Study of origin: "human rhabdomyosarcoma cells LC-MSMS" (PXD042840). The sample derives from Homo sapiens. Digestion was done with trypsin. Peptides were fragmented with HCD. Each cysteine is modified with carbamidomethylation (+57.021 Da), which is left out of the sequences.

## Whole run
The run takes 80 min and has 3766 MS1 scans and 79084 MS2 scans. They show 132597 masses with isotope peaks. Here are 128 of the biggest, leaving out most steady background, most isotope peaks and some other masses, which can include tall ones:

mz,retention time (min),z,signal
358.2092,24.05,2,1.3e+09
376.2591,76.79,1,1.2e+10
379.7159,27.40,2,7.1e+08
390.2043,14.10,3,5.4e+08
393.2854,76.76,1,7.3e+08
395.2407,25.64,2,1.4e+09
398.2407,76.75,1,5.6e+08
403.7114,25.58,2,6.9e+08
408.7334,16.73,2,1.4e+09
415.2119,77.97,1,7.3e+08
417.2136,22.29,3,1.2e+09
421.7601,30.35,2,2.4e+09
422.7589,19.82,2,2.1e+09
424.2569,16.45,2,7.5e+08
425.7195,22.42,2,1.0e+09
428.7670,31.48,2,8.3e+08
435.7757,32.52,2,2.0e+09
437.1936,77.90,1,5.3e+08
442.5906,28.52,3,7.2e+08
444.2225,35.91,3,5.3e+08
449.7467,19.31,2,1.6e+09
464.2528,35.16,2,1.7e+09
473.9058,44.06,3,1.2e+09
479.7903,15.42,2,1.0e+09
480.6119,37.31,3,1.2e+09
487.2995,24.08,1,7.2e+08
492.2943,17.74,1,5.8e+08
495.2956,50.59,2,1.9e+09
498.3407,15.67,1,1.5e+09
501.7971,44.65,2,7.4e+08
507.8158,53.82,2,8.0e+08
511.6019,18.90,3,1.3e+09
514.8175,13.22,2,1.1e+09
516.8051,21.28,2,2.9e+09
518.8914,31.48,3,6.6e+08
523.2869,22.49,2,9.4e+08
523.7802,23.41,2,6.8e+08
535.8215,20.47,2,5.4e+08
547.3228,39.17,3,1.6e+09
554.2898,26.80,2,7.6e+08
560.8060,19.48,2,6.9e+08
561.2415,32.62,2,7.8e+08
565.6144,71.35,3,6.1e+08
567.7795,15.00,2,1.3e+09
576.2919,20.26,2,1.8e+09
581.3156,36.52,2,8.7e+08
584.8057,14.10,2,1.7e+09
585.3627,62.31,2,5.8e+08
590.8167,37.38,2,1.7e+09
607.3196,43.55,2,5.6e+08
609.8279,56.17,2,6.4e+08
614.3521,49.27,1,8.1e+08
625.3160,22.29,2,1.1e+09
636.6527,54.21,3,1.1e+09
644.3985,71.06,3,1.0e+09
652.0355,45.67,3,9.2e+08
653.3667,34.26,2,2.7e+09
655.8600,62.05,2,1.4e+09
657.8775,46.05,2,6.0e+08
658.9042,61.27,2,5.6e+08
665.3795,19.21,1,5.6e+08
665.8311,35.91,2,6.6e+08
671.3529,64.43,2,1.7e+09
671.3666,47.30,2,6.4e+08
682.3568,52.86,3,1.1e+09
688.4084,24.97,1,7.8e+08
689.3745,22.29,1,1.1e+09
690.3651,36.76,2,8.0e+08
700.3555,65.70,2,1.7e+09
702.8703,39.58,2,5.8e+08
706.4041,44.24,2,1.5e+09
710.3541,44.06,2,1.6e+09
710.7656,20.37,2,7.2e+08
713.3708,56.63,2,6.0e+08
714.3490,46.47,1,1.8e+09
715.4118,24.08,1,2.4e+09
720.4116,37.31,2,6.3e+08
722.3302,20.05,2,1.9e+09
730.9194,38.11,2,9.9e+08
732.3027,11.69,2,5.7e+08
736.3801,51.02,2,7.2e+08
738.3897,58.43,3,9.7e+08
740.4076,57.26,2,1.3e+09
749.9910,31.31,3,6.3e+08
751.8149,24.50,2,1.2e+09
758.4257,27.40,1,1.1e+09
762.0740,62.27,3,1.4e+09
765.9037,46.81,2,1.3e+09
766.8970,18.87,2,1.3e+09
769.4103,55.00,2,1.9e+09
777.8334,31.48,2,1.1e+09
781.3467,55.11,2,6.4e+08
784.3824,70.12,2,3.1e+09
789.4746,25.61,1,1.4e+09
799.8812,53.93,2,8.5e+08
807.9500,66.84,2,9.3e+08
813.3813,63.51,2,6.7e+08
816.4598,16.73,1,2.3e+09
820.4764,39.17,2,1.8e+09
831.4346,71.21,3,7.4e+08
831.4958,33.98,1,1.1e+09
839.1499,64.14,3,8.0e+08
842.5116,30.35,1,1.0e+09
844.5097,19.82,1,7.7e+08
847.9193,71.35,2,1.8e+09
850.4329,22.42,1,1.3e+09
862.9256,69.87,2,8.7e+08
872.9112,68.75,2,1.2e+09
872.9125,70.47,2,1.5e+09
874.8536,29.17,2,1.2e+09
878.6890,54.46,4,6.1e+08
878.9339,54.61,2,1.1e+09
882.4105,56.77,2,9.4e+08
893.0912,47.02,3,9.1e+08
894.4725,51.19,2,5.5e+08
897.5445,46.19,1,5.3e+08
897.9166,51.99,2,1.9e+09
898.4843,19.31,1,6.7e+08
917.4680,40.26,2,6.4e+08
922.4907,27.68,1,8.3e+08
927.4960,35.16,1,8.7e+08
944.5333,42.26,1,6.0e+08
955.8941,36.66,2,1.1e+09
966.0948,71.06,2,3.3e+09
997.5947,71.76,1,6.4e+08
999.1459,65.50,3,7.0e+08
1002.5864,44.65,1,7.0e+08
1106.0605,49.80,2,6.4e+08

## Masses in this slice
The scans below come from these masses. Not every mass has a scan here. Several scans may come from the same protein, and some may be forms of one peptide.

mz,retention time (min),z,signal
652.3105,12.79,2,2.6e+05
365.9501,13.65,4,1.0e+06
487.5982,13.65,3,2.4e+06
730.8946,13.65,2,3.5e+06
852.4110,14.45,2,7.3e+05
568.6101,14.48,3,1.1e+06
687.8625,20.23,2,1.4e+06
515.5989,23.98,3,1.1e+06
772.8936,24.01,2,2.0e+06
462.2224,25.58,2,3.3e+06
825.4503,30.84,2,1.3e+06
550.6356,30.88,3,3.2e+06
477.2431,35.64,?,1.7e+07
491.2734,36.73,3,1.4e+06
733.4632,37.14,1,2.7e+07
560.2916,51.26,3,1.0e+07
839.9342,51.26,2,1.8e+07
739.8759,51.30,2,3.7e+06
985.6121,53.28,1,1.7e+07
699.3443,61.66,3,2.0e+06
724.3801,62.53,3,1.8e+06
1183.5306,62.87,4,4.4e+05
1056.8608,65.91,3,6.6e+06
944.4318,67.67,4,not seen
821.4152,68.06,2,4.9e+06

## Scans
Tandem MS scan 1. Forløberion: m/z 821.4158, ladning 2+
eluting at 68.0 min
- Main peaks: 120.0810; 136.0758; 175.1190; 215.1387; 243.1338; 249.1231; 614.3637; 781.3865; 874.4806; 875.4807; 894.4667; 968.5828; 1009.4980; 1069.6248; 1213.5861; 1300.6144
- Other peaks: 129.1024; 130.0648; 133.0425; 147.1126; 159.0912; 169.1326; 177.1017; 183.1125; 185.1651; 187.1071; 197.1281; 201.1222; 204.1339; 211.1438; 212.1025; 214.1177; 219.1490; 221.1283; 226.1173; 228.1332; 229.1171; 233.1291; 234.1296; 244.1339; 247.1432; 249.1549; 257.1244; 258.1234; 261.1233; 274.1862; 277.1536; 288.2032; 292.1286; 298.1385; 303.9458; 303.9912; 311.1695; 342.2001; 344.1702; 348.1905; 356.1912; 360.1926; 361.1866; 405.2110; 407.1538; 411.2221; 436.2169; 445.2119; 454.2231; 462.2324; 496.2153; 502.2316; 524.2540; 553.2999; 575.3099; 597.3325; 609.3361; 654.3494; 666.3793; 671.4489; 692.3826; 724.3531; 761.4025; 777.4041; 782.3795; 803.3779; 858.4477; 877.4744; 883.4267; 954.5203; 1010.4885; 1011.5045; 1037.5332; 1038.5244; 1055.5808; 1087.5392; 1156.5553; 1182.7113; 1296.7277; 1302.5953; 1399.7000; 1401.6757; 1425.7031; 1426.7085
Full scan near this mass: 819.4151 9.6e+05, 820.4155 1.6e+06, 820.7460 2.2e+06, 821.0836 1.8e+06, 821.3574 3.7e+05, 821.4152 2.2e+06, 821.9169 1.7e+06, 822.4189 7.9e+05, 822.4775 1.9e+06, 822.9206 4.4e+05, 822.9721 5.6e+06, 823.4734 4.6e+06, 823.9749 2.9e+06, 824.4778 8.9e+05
Fragment matches:
- y(1), 175.1190
- y(2), 288.2032
- y(5), 609.3361
- y(6), 724.3531
- y(7), 781.3865
- y(8), 894.4667
- y(9), 1009.4980
- y(10), 1156.5553
- y(11), 1213.5861
- y(12), 1300.6144
- y(13), 1399.7000
- b(2), 243.1338
- b(3), 342.2001
- b(4)-H2O, 411.2221
- a(2), 215.1387
- int(SGF), 292.1286
- int(FSL), 348.1905
- int(SGFD), 407.1538
- imm(F), 120.0810
Leading candidate: LEVSGFDLGDSFSLR (99%)
Protein: Collagen alpha-1(XIX) chain (COL19A1, Q14993)

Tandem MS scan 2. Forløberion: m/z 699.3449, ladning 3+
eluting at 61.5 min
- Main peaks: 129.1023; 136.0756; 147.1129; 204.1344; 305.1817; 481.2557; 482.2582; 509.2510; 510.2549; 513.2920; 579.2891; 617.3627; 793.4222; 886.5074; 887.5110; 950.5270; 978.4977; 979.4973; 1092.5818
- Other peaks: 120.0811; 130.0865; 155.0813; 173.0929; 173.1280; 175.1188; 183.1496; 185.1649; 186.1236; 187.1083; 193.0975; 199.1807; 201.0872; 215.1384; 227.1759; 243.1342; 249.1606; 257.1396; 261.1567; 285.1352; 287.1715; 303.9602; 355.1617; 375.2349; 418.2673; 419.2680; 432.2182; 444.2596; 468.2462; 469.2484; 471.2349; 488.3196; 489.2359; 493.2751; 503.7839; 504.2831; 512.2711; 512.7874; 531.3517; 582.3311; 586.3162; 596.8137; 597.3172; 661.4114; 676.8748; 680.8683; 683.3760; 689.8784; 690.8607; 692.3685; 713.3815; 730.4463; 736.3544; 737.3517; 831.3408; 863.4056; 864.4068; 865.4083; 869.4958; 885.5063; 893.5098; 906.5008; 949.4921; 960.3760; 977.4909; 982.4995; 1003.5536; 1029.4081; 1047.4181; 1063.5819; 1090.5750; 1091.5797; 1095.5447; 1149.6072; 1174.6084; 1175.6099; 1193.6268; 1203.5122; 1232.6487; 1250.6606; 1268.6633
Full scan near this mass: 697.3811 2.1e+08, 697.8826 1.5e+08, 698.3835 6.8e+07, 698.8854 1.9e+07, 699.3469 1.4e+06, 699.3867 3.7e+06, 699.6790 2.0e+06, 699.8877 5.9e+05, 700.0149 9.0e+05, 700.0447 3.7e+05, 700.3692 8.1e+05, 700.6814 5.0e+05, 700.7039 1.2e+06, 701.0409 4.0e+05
Fragment matches:
- y(1), 175.1188
- y(3), 375.2349
- y(4), 488.3196
- y(5), 617.3627
- y(6), 730.4463
- y(7), 893.5098
- y(8), 950.5270
- b(7), 831.3408
- b(9), 1047.4181
- b(11), 1203.5122
- b(9)-H2O, 1029.4081
- imm(Y), 136.0756
Leading candidate: YSGEHWAESVGYLEISLR (90%)
Protein: Cartilage-associated protein (CRTAP, O75718)

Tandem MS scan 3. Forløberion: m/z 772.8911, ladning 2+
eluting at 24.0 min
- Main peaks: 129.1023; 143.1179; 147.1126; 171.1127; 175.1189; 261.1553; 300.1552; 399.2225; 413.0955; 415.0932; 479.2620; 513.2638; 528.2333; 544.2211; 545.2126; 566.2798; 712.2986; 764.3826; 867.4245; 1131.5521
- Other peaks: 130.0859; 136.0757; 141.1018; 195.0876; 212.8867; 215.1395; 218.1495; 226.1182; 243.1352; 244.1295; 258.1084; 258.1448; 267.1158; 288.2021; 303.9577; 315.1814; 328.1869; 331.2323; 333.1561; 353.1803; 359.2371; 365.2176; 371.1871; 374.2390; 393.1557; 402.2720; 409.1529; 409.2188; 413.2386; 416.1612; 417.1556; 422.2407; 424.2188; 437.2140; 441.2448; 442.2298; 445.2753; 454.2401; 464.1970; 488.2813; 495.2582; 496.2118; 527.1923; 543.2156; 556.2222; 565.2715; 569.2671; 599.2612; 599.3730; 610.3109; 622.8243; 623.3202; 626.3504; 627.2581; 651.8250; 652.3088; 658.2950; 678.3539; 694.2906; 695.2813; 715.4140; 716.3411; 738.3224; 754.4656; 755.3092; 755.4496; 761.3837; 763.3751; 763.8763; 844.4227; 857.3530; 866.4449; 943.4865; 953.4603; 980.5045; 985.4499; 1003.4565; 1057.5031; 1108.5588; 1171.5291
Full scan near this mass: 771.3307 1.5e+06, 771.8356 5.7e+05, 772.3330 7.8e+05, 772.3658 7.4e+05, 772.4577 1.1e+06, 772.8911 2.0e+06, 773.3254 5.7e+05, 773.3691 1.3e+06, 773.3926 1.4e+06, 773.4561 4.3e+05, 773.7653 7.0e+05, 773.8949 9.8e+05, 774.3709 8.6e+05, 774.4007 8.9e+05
Fragment matches:
- y(1), 147.1126
- y(2), 261.1553
- y(3), 374.2390
- y(4), 488.2813
- y(7), 867.4245
- y(8), 980.5045
- y(9), 1108.5588
- y(10)++, 623.3202
- y(11)++, 651.8250
- y(12)++, 716.3411
- b(2), 243.1352
- b(3), 300.1552
- b(4), 437.2140
- b(5), 565.2715
- b(6), 678.3539
- b(9), 1057.5031
- b(10), 1171.5291
- y(1)-H2O, 129.1023
- y(1)-NH3, 130.0859
- y(2)-NH3, 244.1295
- a(2), 215.1395
- a(4), 409.2188
- precursor-H2O++, 763.8763
- imm(Y), 136.0757
- precursor-H2O++ M+1, 764.3826
Leading candidate: IEGHQLTYDNINK (99%)
Protein: Collagen alpha-1(XIX) chain (COL19A1, Q14993)

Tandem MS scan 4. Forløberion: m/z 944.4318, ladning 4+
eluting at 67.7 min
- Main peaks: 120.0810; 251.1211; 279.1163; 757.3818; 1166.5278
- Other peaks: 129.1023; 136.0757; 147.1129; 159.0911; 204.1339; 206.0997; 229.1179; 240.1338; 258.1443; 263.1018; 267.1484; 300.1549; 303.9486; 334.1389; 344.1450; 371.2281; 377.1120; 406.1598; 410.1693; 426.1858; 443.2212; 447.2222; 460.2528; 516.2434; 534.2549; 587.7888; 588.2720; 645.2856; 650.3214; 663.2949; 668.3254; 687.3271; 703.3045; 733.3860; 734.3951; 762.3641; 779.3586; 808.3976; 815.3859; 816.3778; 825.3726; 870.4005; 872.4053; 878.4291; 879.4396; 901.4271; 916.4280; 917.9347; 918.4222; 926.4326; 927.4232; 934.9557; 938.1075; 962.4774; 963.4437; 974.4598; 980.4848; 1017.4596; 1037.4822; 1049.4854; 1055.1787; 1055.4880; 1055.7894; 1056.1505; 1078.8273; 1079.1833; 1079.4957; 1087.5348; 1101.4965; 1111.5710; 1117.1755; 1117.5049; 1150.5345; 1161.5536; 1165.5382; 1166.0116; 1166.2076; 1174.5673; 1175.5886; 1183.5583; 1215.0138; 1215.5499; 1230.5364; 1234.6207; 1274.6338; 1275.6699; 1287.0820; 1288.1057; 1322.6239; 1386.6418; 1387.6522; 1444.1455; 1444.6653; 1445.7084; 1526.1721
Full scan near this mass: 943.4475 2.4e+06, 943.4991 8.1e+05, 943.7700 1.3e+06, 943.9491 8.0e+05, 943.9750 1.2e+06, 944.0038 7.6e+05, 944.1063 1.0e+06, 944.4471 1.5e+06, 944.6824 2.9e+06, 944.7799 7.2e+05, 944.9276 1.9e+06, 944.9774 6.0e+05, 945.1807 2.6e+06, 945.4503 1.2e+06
Fragment matches:
- y(1), 147.1129
- y(2), 204.1339
- y(4), 460.2528
- y(7), 757.3818
- y(8), 872.4053
- y(10), 1087.5348
- y(11), 1174.5673
- y(11)++, 587.7888
- y(15)++, 870.4005
- y(19)++, 1101.4965
- y(20)++, 1165.5382
- y(24)++, 1386.6418
- y(25)++, 1444.1455
- y(26)+++, 1017.4596
- y(28)+++, 1078.8273
- y(29)+++, 1117.1755
- y(30)+++, 1166.2076
- b(2), 279.1163
- b(3), 426.1858
- y(1)-H2O, 129.1023
- y(4)-NH3, 443.2212
- a(2), 251.1211
- int(DAL), 300.1549
- int(FDA), 334.1389
- int(EDV), 344.1450
- int(FFD), 410.1693
- int(FDAL), 447.2222
- imm(F), 120.0810
- imm(Y), 136.0757
- imm(W), 159.0911
Leading candidate: MFFDALYDEDVVKEDAFYSWESSKDPAEQQGK (99%)
Protein: Eukaryotic translation initiation factor 4 gamma 1 (EIF4G1, Q04637)

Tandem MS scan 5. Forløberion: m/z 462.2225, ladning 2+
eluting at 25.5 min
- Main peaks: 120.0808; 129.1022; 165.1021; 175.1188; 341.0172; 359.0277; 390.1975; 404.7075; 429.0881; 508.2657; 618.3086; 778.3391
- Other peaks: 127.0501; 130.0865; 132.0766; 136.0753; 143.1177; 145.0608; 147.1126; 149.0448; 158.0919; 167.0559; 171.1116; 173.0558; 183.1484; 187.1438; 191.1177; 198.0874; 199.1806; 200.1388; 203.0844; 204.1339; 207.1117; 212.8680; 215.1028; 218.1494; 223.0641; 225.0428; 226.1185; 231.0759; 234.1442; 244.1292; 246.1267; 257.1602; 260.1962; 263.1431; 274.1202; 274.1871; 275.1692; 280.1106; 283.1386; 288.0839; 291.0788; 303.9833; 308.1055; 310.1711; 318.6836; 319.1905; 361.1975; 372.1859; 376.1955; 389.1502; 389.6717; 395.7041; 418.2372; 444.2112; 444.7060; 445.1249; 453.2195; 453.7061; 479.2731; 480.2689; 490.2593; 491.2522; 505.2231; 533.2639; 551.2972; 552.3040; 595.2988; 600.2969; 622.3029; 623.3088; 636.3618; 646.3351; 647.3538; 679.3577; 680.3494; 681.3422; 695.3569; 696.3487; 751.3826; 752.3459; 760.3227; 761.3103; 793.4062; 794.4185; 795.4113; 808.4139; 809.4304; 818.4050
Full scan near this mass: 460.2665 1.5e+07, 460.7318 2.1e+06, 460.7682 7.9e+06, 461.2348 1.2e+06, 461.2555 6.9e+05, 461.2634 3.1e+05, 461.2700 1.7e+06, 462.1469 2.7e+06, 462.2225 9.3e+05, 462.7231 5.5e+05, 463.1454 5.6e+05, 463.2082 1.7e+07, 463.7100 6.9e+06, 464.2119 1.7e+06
Fragment matches:
- y(1), 175.1188
- y(2), 361.1975
- y(3), 508.2657
- y(4), 636.3618
- y(4)++, 318.6836
- y(5), 751.3826
- y(5)++, 376.1955
- y(6), 808.4139
- y(6)++, 404.7075
- b(2), 173.0558
- b(3), 288.0839
- y(1)-NH3, 158.0919
- y(4)-NH3++, 310.1711
- y(6)-H2O++, 395.7041
- a(2), 145.0608
- precursor-H2O++, 453.2195
- precursor-NH3++, 453.7061
- imm(F), 120.0808
Leading candidate: DGDKFWR (99%)
Protein: U6 snRNA-associated Sm-like protein LSm4 (LSM4, Q9Y4Z0)

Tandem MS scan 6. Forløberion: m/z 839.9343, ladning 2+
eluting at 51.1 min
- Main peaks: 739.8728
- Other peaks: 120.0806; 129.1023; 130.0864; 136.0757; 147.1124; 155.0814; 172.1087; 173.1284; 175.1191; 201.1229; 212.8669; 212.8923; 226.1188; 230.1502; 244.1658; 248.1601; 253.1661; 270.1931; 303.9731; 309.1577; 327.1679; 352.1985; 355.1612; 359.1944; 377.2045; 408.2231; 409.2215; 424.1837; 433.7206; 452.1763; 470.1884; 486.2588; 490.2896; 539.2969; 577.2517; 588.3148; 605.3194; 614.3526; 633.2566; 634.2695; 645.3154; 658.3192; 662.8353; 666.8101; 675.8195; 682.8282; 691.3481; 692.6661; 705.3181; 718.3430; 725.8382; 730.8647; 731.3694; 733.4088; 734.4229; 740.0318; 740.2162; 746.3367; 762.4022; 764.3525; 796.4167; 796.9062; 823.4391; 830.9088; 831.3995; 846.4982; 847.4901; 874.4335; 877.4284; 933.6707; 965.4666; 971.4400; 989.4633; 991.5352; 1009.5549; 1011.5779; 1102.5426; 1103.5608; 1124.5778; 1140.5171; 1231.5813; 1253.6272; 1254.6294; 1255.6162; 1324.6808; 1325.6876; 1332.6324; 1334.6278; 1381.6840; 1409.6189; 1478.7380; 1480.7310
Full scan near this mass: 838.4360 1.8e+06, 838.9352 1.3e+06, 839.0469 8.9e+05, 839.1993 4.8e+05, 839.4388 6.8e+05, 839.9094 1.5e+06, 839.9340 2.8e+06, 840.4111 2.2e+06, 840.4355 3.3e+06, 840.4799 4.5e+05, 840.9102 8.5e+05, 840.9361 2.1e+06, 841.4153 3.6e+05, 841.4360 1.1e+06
Fragment matches:
- y(1), 147.1124
- y(2), 248.1601
- y(3), 377.2045
- y(4), 490.2896
- y(5), 605.3194
- y(6), 733.4088
- y(7), 846.4982
- y(8), 1009.5549
- y(9), 1124.5778
- y(10), 1253.6272
- y(11), 1324.6808
- y(11)++, 662.8353
- y(12), 1381.6840
- y(12)++, 691.3481
- y(13), 1478.7380
- y(13)++, 739.8728
- y(14)++, 796.4167
- b(2), 201.1229
- y(1)-H2O, 129.1023
- y(1)-NH3, 130.0864
- y(2)-H2O, 230.1502
- y(3)-H2O, 359.1944
- y(8)-H2O, 991.5352
- y(12)-NH3++, 682.8282
- y(13)-H2O++, 730.8647
- y(13)-NH3++, 731.3694
- b(5)-H2O, 408.2231
- a(2), 173.1284
- int(PG), 155.0814
- int(PGA), 226.1188
- int(PGAE), 355.1612
- int(PGAED), 470.1884
- int(KDLE), 486.2588
- int(PGAEDY), 633.2566
- imm(Y), 136.0757
- y(10) M+1, 1254.6294
- y(11) M+1, 1325.6876
Leading candidate: SLPGAEDYIKDLETK (99%)
Protein: Cartilage-associated protein (CRTAP, O75718)

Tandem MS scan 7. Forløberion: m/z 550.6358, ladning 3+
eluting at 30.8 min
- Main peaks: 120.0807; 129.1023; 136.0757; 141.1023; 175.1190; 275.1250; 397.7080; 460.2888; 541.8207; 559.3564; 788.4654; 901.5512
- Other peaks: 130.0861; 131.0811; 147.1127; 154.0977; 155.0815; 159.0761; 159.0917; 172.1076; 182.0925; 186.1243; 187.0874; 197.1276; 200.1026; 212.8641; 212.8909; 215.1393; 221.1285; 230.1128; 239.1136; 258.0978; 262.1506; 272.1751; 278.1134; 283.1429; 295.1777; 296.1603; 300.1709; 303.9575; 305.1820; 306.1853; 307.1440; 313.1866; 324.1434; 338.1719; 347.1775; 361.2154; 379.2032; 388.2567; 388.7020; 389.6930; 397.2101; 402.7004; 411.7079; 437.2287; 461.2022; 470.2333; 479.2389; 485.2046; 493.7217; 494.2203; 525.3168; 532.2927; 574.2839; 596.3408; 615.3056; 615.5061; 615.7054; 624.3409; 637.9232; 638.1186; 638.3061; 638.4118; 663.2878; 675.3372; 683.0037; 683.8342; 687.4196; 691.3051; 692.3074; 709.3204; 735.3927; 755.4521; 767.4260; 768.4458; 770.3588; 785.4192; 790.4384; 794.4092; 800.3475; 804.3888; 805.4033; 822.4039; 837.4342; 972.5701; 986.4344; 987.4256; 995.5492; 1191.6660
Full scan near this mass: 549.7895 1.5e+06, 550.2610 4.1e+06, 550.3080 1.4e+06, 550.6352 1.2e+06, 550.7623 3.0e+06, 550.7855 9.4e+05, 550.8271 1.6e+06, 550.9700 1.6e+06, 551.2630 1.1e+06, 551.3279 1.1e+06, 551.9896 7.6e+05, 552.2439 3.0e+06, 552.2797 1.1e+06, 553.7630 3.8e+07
Fragment matches:
- y(1), 147.1127
- y(3), 388.2567
- y(4), 525.3168
- y(6), 767.4260
- y(8), 995.5492
- y(10), 1191.6660
- y(10)++, 596.3408
- b(2), 159.0761
- b(5)++, 230.1128
- b(8), 770.3588
- y(1)-H2O, 129.1023
- y(1)-NH3, 130.0861
- b(7)-NH3, 638.3061
- a(2), 131.0811
Leading candidate: ASDGKPVDIELHQLK (90%)
Protein: Collagen alpha-1(XIX) chain (COL19A1, Q14993)

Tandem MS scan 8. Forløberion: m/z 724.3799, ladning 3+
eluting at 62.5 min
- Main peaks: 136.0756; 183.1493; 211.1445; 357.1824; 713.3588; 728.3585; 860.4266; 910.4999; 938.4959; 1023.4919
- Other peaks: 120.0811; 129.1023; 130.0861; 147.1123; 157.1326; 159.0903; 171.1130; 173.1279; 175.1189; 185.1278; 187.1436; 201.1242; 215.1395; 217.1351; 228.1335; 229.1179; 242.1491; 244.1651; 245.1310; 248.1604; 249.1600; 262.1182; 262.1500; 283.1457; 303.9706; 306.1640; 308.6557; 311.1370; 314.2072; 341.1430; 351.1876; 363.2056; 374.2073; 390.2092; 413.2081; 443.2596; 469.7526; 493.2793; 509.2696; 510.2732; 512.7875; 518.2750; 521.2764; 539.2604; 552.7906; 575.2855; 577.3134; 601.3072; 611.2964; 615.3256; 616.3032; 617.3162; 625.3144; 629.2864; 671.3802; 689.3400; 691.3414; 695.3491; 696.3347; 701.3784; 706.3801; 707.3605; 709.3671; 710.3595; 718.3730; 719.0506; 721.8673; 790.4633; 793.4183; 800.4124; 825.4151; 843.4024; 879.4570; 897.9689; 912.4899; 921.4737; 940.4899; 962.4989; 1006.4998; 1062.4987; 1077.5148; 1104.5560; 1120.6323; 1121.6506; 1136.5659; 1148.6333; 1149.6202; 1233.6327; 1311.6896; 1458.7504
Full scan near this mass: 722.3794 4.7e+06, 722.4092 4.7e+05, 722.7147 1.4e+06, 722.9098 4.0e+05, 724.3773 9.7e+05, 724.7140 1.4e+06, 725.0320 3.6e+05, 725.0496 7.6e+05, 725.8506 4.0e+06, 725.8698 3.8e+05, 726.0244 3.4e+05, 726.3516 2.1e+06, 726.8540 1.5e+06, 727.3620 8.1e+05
Fragment matches:
- y(1), 175.1189
- y(3), 390.2092
- y(5), 616.3032
- y(5)++, 308.6557
- y(6), 713.3588
- y(6)++, 357.1824
- y(7), 860.4266
- y(8), 1023.4919
- y(9), 1136.5659
- y(10), 1233.6327
- y(10)++, 617.3162
- b(5), 629.2864
- b(6), 728.3585
- b(7), 825.4151
- b(7)++, 413.2081
- b(8), 938.4959
- b(8)++, 469.7526
- b(9)++, 518.2750
- b(10), 1148.6333
- b(11), 1311.6896
- b(12), 1458.7504
- y(6)-H2O, 695.3491
- y(6)-NH3, 696.3347
- y(7)-NH3, 843.4024
- b(8)-NH3, 921.4737
- b(9)-H2O++, 509.2696
- a(8), 910.4999
- a(10), 1120.6323
- precursor-H2O+++, 718.3730
- int(PI-CO), 183.1493
- int(VE-CO), 201.1242
- int(PI), 211.1445
- int(VE), 229.1179
- int(YF-CO), 283.1457
- int(YF), 311.1370
- int(PIY), 374.2073
- int(PIYF), 521.2764
- imm(F), 120.0811
- imm(Y), 136.0756
Leading candidate: ERVEDVPIPIYFPPESQR (98%)
Protein: Large ribosomal subunit protein bL28m (MRPL28, Q13084)

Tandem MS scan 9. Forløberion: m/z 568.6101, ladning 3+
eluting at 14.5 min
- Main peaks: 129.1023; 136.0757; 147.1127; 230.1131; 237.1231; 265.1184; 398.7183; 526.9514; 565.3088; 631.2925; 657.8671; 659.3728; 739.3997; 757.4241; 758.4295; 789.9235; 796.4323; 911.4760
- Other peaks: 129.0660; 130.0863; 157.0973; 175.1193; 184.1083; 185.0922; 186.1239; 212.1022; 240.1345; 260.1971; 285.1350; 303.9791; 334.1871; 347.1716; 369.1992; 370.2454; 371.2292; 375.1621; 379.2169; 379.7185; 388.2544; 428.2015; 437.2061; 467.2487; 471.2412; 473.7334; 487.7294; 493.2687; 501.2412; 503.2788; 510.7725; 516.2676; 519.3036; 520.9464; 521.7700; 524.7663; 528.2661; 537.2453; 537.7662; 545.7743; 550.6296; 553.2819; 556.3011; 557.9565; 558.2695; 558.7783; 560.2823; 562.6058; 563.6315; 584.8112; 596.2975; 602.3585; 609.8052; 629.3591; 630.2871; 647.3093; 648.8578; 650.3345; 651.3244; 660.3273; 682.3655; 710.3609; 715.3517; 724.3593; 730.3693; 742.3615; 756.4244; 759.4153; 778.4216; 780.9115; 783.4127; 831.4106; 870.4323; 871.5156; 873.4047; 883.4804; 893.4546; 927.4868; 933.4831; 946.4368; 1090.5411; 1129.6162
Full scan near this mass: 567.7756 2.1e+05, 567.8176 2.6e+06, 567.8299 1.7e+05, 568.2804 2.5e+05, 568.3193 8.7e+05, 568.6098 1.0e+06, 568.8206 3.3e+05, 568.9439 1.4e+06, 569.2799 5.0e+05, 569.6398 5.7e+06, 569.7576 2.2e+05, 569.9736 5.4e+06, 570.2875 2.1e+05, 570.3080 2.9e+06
Fragment matches:
- y(1), 175.1193
- y(3), 369.1992
- y(4), 516.2676
- y(5), 631.2925
- y(6), 730.3693
- y(7), 831.4106
- y(8), 946.4368
- y(9)++, 537.7662
- b(4), 501.2412
- b(5), 630.2871
- b(7), 873.4047
- b(7)++, 437.2061
- b(8)++, 487.7294
- b(7)-H2O++, 428.2015
- precursor-H2O+++, 562.6058
Leading candidate: RQTDEKDTVDFHGR (90%)
Protein: Collagen alpha-1(XIX) chain (COL19A1, Q14993)

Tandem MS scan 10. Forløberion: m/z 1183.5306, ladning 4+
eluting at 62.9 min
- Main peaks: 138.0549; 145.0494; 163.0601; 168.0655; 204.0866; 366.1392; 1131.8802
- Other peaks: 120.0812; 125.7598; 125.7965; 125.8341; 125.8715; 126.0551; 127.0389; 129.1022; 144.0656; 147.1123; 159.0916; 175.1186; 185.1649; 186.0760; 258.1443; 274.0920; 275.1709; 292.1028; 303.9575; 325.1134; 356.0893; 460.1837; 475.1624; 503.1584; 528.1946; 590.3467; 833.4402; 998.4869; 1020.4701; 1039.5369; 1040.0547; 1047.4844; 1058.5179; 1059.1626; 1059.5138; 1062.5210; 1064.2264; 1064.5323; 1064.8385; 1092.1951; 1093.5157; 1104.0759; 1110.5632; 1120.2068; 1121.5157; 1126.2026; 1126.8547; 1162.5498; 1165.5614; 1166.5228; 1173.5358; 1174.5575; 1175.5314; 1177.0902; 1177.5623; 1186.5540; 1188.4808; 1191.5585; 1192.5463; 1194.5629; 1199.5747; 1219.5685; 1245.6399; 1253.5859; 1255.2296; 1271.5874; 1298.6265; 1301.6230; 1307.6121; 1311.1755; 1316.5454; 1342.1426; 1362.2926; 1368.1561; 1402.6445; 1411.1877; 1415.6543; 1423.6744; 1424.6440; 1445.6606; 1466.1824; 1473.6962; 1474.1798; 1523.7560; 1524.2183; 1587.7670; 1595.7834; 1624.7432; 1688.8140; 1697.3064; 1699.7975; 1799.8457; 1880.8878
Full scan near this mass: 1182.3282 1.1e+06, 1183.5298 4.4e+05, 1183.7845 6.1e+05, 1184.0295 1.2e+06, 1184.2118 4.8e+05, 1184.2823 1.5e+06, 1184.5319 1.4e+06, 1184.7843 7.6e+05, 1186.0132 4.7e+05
Fragment matches:
- y(1), 147.1123
- y(2), 275.1709
- y(5), 590.3467
- b(4), 460.1837
- b(10), 1188.4808
- b(11), 1316.5454
- b(18)++, 1047.4844
- b(20)++, 1194.5629
- y(1)-H2O, 129.1022
- y(2)-NH3, 258.1443
- ox HexNAc fragment, 138.0549
- ox HexNAc fragment, 144.0656
- ox HexNAc-2H2O, 168.0655
- ox HexNAc-H2O, 186.0760
- ox HexNAc, 204.0866
- ox HexHexNAc, 366.1392
- ox Hex2HexNAc, 528.1946
- Y1+++, 1131.8802
- Y2+++, 1199.5747
- Y3+++, 1253.5859
- Y4+++, 1307.6121
- Y0++, 1595.7834
- Y1++, 1697.3064
- imm(F), 120.0812
- imm(W), 159.0916
Leading candidate: DTWGLSDEHFQPRPEAVQFFNVTTLQK, glycosylated (about 1541 Da of glycan, composition uncertain) (90%)
Protein: Cartilage-associated protein (CRTAP, O75718)

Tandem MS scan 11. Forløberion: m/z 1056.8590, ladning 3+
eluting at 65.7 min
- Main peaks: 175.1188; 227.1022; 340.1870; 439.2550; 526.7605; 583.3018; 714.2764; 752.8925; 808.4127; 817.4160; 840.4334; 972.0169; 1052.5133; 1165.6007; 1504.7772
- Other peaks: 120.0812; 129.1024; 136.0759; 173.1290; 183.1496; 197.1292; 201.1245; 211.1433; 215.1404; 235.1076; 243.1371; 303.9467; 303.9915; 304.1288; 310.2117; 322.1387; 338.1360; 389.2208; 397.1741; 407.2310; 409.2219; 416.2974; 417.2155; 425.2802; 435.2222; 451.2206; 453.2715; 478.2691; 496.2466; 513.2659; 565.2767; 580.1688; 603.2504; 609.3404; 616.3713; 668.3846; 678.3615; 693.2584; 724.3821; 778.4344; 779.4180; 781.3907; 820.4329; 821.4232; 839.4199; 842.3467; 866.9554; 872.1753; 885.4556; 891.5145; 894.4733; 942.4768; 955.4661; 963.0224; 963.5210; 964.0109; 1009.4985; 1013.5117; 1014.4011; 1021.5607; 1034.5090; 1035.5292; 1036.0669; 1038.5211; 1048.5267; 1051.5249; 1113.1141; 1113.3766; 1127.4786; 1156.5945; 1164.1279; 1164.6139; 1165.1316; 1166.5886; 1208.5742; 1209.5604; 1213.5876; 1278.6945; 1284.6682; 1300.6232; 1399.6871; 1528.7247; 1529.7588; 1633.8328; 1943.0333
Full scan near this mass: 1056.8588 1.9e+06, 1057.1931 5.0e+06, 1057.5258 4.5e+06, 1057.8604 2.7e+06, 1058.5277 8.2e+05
Fragment matches:
- y(1), 175.1188
- y(5), 609.3404
- y(7), 781.3907
- y(8), 894.4733
- y(9), 1009.4985
- y(11), 1213.5876
- y(12), 1300.6232
- y(13), 1399.6871
- y(14), 1528.7247
- y(15)++, 821.4232
- y(16)++, 885.4556
- b(2), 243.1371
- b(5), 565.2767
- b(6), 678.3615
- b(7), 779.4180
- b(8), 942.4768
- b(14)++, 820.4329
- y(9)-H2O++, 496.2466
- a(2), 215.1404
- imm(F), 120.0812
- imm(Y), 136.0759
Leading candidate: IEGHQLTYDNINKLEVSGFDLGDSFSLR via the M+1 peak (45%) or IEGHQLTYDNIN(deam)KLEVSGFDLGDSFSLR (30%) or IEGHQLTYDN(deam)INKLEVSGFDLGDSFSLR (10%)
Protein: Collagen alpha-1(XIX) chain (COL19A1, Q14993)

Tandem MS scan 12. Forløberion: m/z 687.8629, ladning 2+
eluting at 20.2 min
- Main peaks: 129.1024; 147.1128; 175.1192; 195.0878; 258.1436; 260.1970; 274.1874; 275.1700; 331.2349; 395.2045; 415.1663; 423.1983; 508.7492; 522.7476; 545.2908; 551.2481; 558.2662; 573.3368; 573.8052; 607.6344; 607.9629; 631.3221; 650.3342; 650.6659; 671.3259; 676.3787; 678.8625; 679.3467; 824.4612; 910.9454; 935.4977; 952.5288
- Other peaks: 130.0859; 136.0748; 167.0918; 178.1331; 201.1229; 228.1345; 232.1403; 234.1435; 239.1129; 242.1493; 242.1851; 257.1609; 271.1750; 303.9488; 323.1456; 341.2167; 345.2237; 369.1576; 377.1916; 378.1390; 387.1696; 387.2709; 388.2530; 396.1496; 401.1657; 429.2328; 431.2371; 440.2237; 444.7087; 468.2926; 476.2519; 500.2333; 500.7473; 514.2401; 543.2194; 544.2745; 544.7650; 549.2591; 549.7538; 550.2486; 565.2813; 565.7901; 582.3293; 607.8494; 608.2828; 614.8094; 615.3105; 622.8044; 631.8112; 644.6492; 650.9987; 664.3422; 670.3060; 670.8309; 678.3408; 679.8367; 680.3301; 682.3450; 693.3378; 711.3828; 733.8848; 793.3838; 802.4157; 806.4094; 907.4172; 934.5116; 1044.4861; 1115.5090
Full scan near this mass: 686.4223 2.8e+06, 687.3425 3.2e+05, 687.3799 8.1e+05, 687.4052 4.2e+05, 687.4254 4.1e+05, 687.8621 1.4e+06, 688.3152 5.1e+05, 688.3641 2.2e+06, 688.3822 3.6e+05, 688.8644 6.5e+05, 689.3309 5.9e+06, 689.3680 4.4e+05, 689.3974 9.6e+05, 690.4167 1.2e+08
Fragment matches:
- y(1), 147.1128
- y(2), 260.1970
- y(3), 331.2349
- y(4), 468.2926
- y(5), 582.3293
- y(6), 711.3828
- y(7), 824.4612
- y(8), 952.5288
- y(9)++, 545.2908
- y(10)++, 573.8052
- y(11)++, 631.3221
- b(4), 423.1983
- b(6), 664.3422
- b(7), 793.3838
- b(8), 907.4172
- b(9), 1044.4861
- b(9)++, 522.7476
- b(10), 1115.5090
- b(10)++, 558.2662
- b(11)++, 614.8094
- y(1)-H2O, 129.1024
- y(1)-NH3, 130.0859
- y(2)-H2O, 242.1851
- y(8)-H2O, 934.5116
- y(8)-NH3, 935.4977
- y(11)-NH3++, 622.8044
- b(9)-NH3++, 514.2401
- b(10)-H2O++, 549.2591
- b(10)-NH3++, 549.7538
- a(2), 201.1229
- a(3), 258.1436
- a(4), 395.2045
- precursor-H2O++, 678.8625
- precursor-NH3++, 679.3467
- int(GHQ), 323.1456
- b(11)++ M+1, 615.3105
Leading candidate: LN(deam)GHQLENHALK (99%)
Protein: Insulin-like growth factor 2 mRNA-binding protein 1 (IGF2BP1, Q9NZI8)

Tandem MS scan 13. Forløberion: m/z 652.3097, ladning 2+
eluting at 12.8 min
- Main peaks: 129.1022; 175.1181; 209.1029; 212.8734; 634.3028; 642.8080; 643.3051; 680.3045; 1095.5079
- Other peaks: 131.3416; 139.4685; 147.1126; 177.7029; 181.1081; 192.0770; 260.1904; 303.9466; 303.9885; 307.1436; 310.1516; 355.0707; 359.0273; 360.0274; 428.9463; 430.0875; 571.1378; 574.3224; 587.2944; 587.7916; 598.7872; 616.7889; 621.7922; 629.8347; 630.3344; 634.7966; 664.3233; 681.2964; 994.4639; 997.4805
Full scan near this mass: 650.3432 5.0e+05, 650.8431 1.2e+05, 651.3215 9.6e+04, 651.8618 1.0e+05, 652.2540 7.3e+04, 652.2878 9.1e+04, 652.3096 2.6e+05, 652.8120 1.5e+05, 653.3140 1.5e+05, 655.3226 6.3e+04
Fragment matches:
- y(1), 147.1126
- y(2), 307.1436
- y(5), 680.3045
- y(8), 994.4639
- y(9), 1095.5079
- y(10)++, 616.7889
- b(2), 209.1029
- b(3), 310.1516
- b(9), 997.4805
- y(1)-H2O, 129.1022
- a(2), 181.1081
- precursor-H2O++, 643.3051
Leading candidate: AHTGEKPFECK (99%)
Protein: Zinc finger protein 264 (ZNF264, O43296) (or a close relative)

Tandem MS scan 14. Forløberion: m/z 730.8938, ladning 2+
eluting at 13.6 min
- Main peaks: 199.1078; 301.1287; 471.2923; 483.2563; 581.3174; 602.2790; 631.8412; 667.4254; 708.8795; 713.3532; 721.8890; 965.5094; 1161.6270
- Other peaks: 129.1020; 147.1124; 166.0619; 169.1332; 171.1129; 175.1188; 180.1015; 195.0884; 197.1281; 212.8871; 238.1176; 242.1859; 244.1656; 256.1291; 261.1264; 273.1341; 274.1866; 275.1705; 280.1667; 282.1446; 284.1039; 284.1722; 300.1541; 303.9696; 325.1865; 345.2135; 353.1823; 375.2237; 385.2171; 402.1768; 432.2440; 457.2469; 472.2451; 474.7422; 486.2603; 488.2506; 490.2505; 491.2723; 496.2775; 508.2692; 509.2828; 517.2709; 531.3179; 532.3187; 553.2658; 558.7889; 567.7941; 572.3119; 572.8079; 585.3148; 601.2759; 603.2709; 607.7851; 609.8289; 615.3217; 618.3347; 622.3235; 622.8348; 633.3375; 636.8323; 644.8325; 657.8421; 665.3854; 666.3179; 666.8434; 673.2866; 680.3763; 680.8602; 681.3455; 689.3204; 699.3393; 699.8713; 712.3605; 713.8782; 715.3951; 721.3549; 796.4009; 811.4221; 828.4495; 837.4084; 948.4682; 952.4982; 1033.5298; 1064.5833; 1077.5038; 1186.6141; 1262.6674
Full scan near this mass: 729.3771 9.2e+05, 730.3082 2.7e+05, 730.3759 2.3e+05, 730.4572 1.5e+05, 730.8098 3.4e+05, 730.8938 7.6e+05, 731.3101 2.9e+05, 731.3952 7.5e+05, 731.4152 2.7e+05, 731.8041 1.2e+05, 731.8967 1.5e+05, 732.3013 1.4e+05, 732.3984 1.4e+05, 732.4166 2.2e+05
Fragment matches:
- y(1), 147.1124
- y(3), 275.1705
- y(5), 509.2828
- y(6), 665.3854
- y(7), 828.4495
- y(8), 965.5094
- y(8)++, 483.2563
- y(9), 1064.5833
- y(10), 1161.6270
- y(10)++, 581.3174
- y(11), 1262.6674
- y(11)++, 631.8412
- y(12)++, 680.3763
- b(2), 199.1078
- b(3), 300.1541
- b(5), 496.2775
- b(6), 633.3375
- b(7), 796.4009
- b(8), 952.4982
- b(10), 1186.6141
- b(11)++, 622.3235
- b(12)++, 657.8421
- y(1)-H2O, 129.1020
- y(7)-NH3, 811.4221
- y(8)-NH3, 948.4682
- y(8)-NH3++, 474.7422
- y(10)-NH3++, 572.8079
- y(11)-H2O++, 622.8348
- b(3)-H2O, 282.1446
- b(6)-H2O, 615.3217
- a(2), 171.1129
- precursor-H2O++, 721.8890
- int(PV-CO), 169.1332
- int(HG), 195.0884
- int(PV), 197.1281
- int(HY-CO), 273.1341
- int(HY), 301.1287
Leading candidate: TPTPVHYRPHGAK (99%)
Protein: Large ribosomal subunit protein bL28m (MRPL28, Q13084)

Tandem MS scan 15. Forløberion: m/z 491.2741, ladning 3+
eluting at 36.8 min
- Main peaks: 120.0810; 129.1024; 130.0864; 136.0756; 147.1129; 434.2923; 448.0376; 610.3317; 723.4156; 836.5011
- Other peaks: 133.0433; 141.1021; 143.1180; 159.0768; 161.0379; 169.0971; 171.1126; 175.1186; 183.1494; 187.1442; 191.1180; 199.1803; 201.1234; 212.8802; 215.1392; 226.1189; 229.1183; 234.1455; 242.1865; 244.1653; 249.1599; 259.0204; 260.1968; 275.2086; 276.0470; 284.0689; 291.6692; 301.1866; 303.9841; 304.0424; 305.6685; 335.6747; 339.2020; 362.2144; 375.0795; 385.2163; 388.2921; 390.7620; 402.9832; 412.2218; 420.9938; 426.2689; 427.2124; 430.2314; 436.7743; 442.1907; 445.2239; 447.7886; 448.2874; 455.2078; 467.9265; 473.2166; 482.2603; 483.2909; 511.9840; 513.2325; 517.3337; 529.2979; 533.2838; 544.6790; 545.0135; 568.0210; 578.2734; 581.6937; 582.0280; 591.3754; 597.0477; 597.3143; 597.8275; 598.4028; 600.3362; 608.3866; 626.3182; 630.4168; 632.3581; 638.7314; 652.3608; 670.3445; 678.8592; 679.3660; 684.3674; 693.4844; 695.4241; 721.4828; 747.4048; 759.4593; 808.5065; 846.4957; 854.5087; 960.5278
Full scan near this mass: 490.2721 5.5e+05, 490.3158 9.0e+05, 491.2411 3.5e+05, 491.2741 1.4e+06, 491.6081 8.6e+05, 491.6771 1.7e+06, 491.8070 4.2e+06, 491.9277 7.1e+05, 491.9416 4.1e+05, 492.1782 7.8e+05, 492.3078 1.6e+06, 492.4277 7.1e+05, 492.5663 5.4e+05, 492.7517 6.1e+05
Fragment matches:
- y(1), 147.1129
- y(2), 275.2086
- y(3), 388.2921
- y(4), 517.3337
- y(5), 630.4168
- y(6), 759.4593
- y(7), 846.4957
- y(12)++, 652.3608
- b(2), 169.0971
- b(6), 513.2325
- b(7), 626.3182
- y(1)-H2O, 129.1024
- y(1)-NH3, 130.0864
- y(9)-NH3++, 529.2979
- y(11)-NH3++, 600.3362
- a(2), 141.1021
Leading candidate: APSAADLSEIEIKK (90%)
Protein: Isoform 2 of SH3 domain-containing kinase-binding protein 1 (SH3KBP1, Q96B97-2)

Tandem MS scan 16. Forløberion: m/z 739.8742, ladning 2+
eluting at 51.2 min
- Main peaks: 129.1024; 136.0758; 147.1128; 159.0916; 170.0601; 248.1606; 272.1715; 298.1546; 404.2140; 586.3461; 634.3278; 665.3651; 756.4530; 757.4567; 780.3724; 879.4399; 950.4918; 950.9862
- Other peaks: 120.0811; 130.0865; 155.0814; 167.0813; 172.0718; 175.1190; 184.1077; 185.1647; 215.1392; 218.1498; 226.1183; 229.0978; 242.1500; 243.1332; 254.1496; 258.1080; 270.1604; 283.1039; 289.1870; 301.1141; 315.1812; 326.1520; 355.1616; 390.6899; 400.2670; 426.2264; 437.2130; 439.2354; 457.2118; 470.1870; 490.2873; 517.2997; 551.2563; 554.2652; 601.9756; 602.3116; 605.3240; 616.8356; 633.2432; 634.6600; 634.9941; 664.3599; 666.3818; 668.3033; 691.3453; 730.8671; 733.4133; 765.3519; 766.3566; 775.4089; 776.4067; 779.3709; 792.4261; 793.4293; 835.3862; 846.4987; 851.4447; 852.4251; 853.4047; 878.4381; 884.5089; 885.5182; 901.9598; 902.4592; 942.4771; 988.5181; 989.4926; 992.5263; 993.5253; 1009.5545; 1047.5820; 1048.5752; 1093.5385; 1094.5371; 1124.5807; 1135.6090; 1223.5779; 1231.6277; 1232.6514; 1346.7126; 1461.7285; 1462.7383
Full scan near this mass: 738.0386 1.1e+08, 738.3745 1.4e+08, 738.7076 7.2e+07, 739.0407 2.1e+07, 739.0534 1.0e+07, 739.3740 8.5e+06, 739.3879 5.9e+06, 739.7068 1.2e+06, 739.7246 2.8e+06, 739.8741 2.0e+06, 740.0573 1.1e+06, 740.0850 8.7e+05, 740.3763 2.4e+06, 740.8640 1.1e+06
Relative to scan 6, this peptide measures about 200.12 Da lighter. The peaks in common include that scan's y(1), y(2), y(4), y(6), y(7), y(8), y(9) and y(12)++.
Fragment matches:
- y(1), 147.1128
- y(2), 248.1606
- y(4), 490.2873
- y(6), 733.4133
- y(7), 846.4987
- y(8), 1009.5545
- y(9), 1124.5807
- y(12)++, 691.3453
- b(2), 155.0814
- b(3), 226.1183
- b(4), 355.1616
- b(5), 470.1870
- y(1)-H2O, 129.1024
- y(1)-NH3, 130.0865
- y(8)-NH3, 992.5263
- precursor-H2O++, 730.8671
- imm(Y), 136.0758
- y(8)-NH3 M+1, 993.5253
Leading candidate: PGAEDYIKDLETK (99%)
Protein: Cartilage-associated protein (CRTAP, O75718)

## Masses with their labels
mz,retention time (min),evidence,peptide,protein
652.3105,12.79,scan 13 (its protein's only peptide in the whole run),AHTGEKPFECK,ZNF264 (or a close relative) (rests on one peptide)
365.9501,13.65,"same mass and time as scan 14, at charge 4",TPTPVHYRPHGAK,MRPL28
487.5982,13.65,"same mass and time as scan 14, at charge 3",TPTPVHYRPHGAK,MRPL28
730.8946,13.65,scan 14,TPTPVHYRPHGAK,MRPL28
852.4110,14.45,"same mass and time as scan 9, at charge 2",RQTDEKDTVDFHGR,COL19A1
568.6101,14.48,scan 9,RQTDEKDTVDFHGR,COL19A1
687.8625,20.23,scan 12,LN(deam)GHQLENHALK,IGF2BP1
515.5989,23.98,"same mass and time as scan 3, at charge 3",IEGHQLTYDNINK,COL19A1
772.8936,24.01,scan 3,IEGHQLTYDNINK,COL19A1
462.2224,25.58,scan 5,DGDKFWR,LSM4
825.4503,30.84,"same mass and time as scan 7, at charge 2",ASDGKPVDIELHQLK,COL19A1
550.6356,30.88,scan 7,ASDGKPVDIELHQLK,COL19A1
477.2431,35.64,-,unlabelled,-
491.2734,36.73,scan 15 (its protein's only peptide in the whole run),APSAADLSEIEIKK,SH3KBP1 (rests on one peptide)
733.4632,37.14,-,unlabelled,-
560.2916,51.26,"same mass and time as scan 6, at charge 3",SLPGAEDYIKDLETK,CRTAP
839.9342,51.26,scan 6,SLPGAEDYIKDLETK,CRTAP
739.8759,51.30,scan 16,PGAEDYIKDLETK,CRTAP
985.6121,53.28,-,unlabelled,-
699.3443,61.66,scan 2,YSGEHWAESVGYLEISLR,CRTAP
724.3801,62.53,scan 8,ERVEDVPIPIYFPPESQR,MRPL28
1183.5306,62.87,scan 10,DTWGLSDEHFQPRPEAVQFFNVTTLQK carrying about 1541 Da of N-glycan of unsettled composition,CRTAP
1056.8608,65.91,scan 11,IEGHQLTYDNINKLEVSGFDLGDSFSLR via the M+1 peak (modification uncertain),COL19A1
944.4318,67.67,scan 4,MFFDALYDEDVVKEDAFYSWESSKDPAEQQGK,EIF4G1
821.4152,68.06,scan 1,LEVSGFDLGDSFSLR,COL19A1

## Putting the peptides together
- Scans 1, 3, 7, 9 and 11: 5 peptides of Collagen alpha-1(XIX) chain (COL19A1, Q14993). These scans cover residues 39-66, 195-208 and 215-229 of its 1142 residues.
- Scans 2, 6, 10 and 16: 4 peptides of Cartilage-associated protein (CRTAP, O75718). These scans cover residues 55-72, 190-204 and 343-369 of its 401 residues.
- Scans 8 and 14: 2 peptides of Large ribosomal subunit protein bL28m (MRPL28, Q13084). These scans cover residues 37-49 and 60-77 of its 256 residues.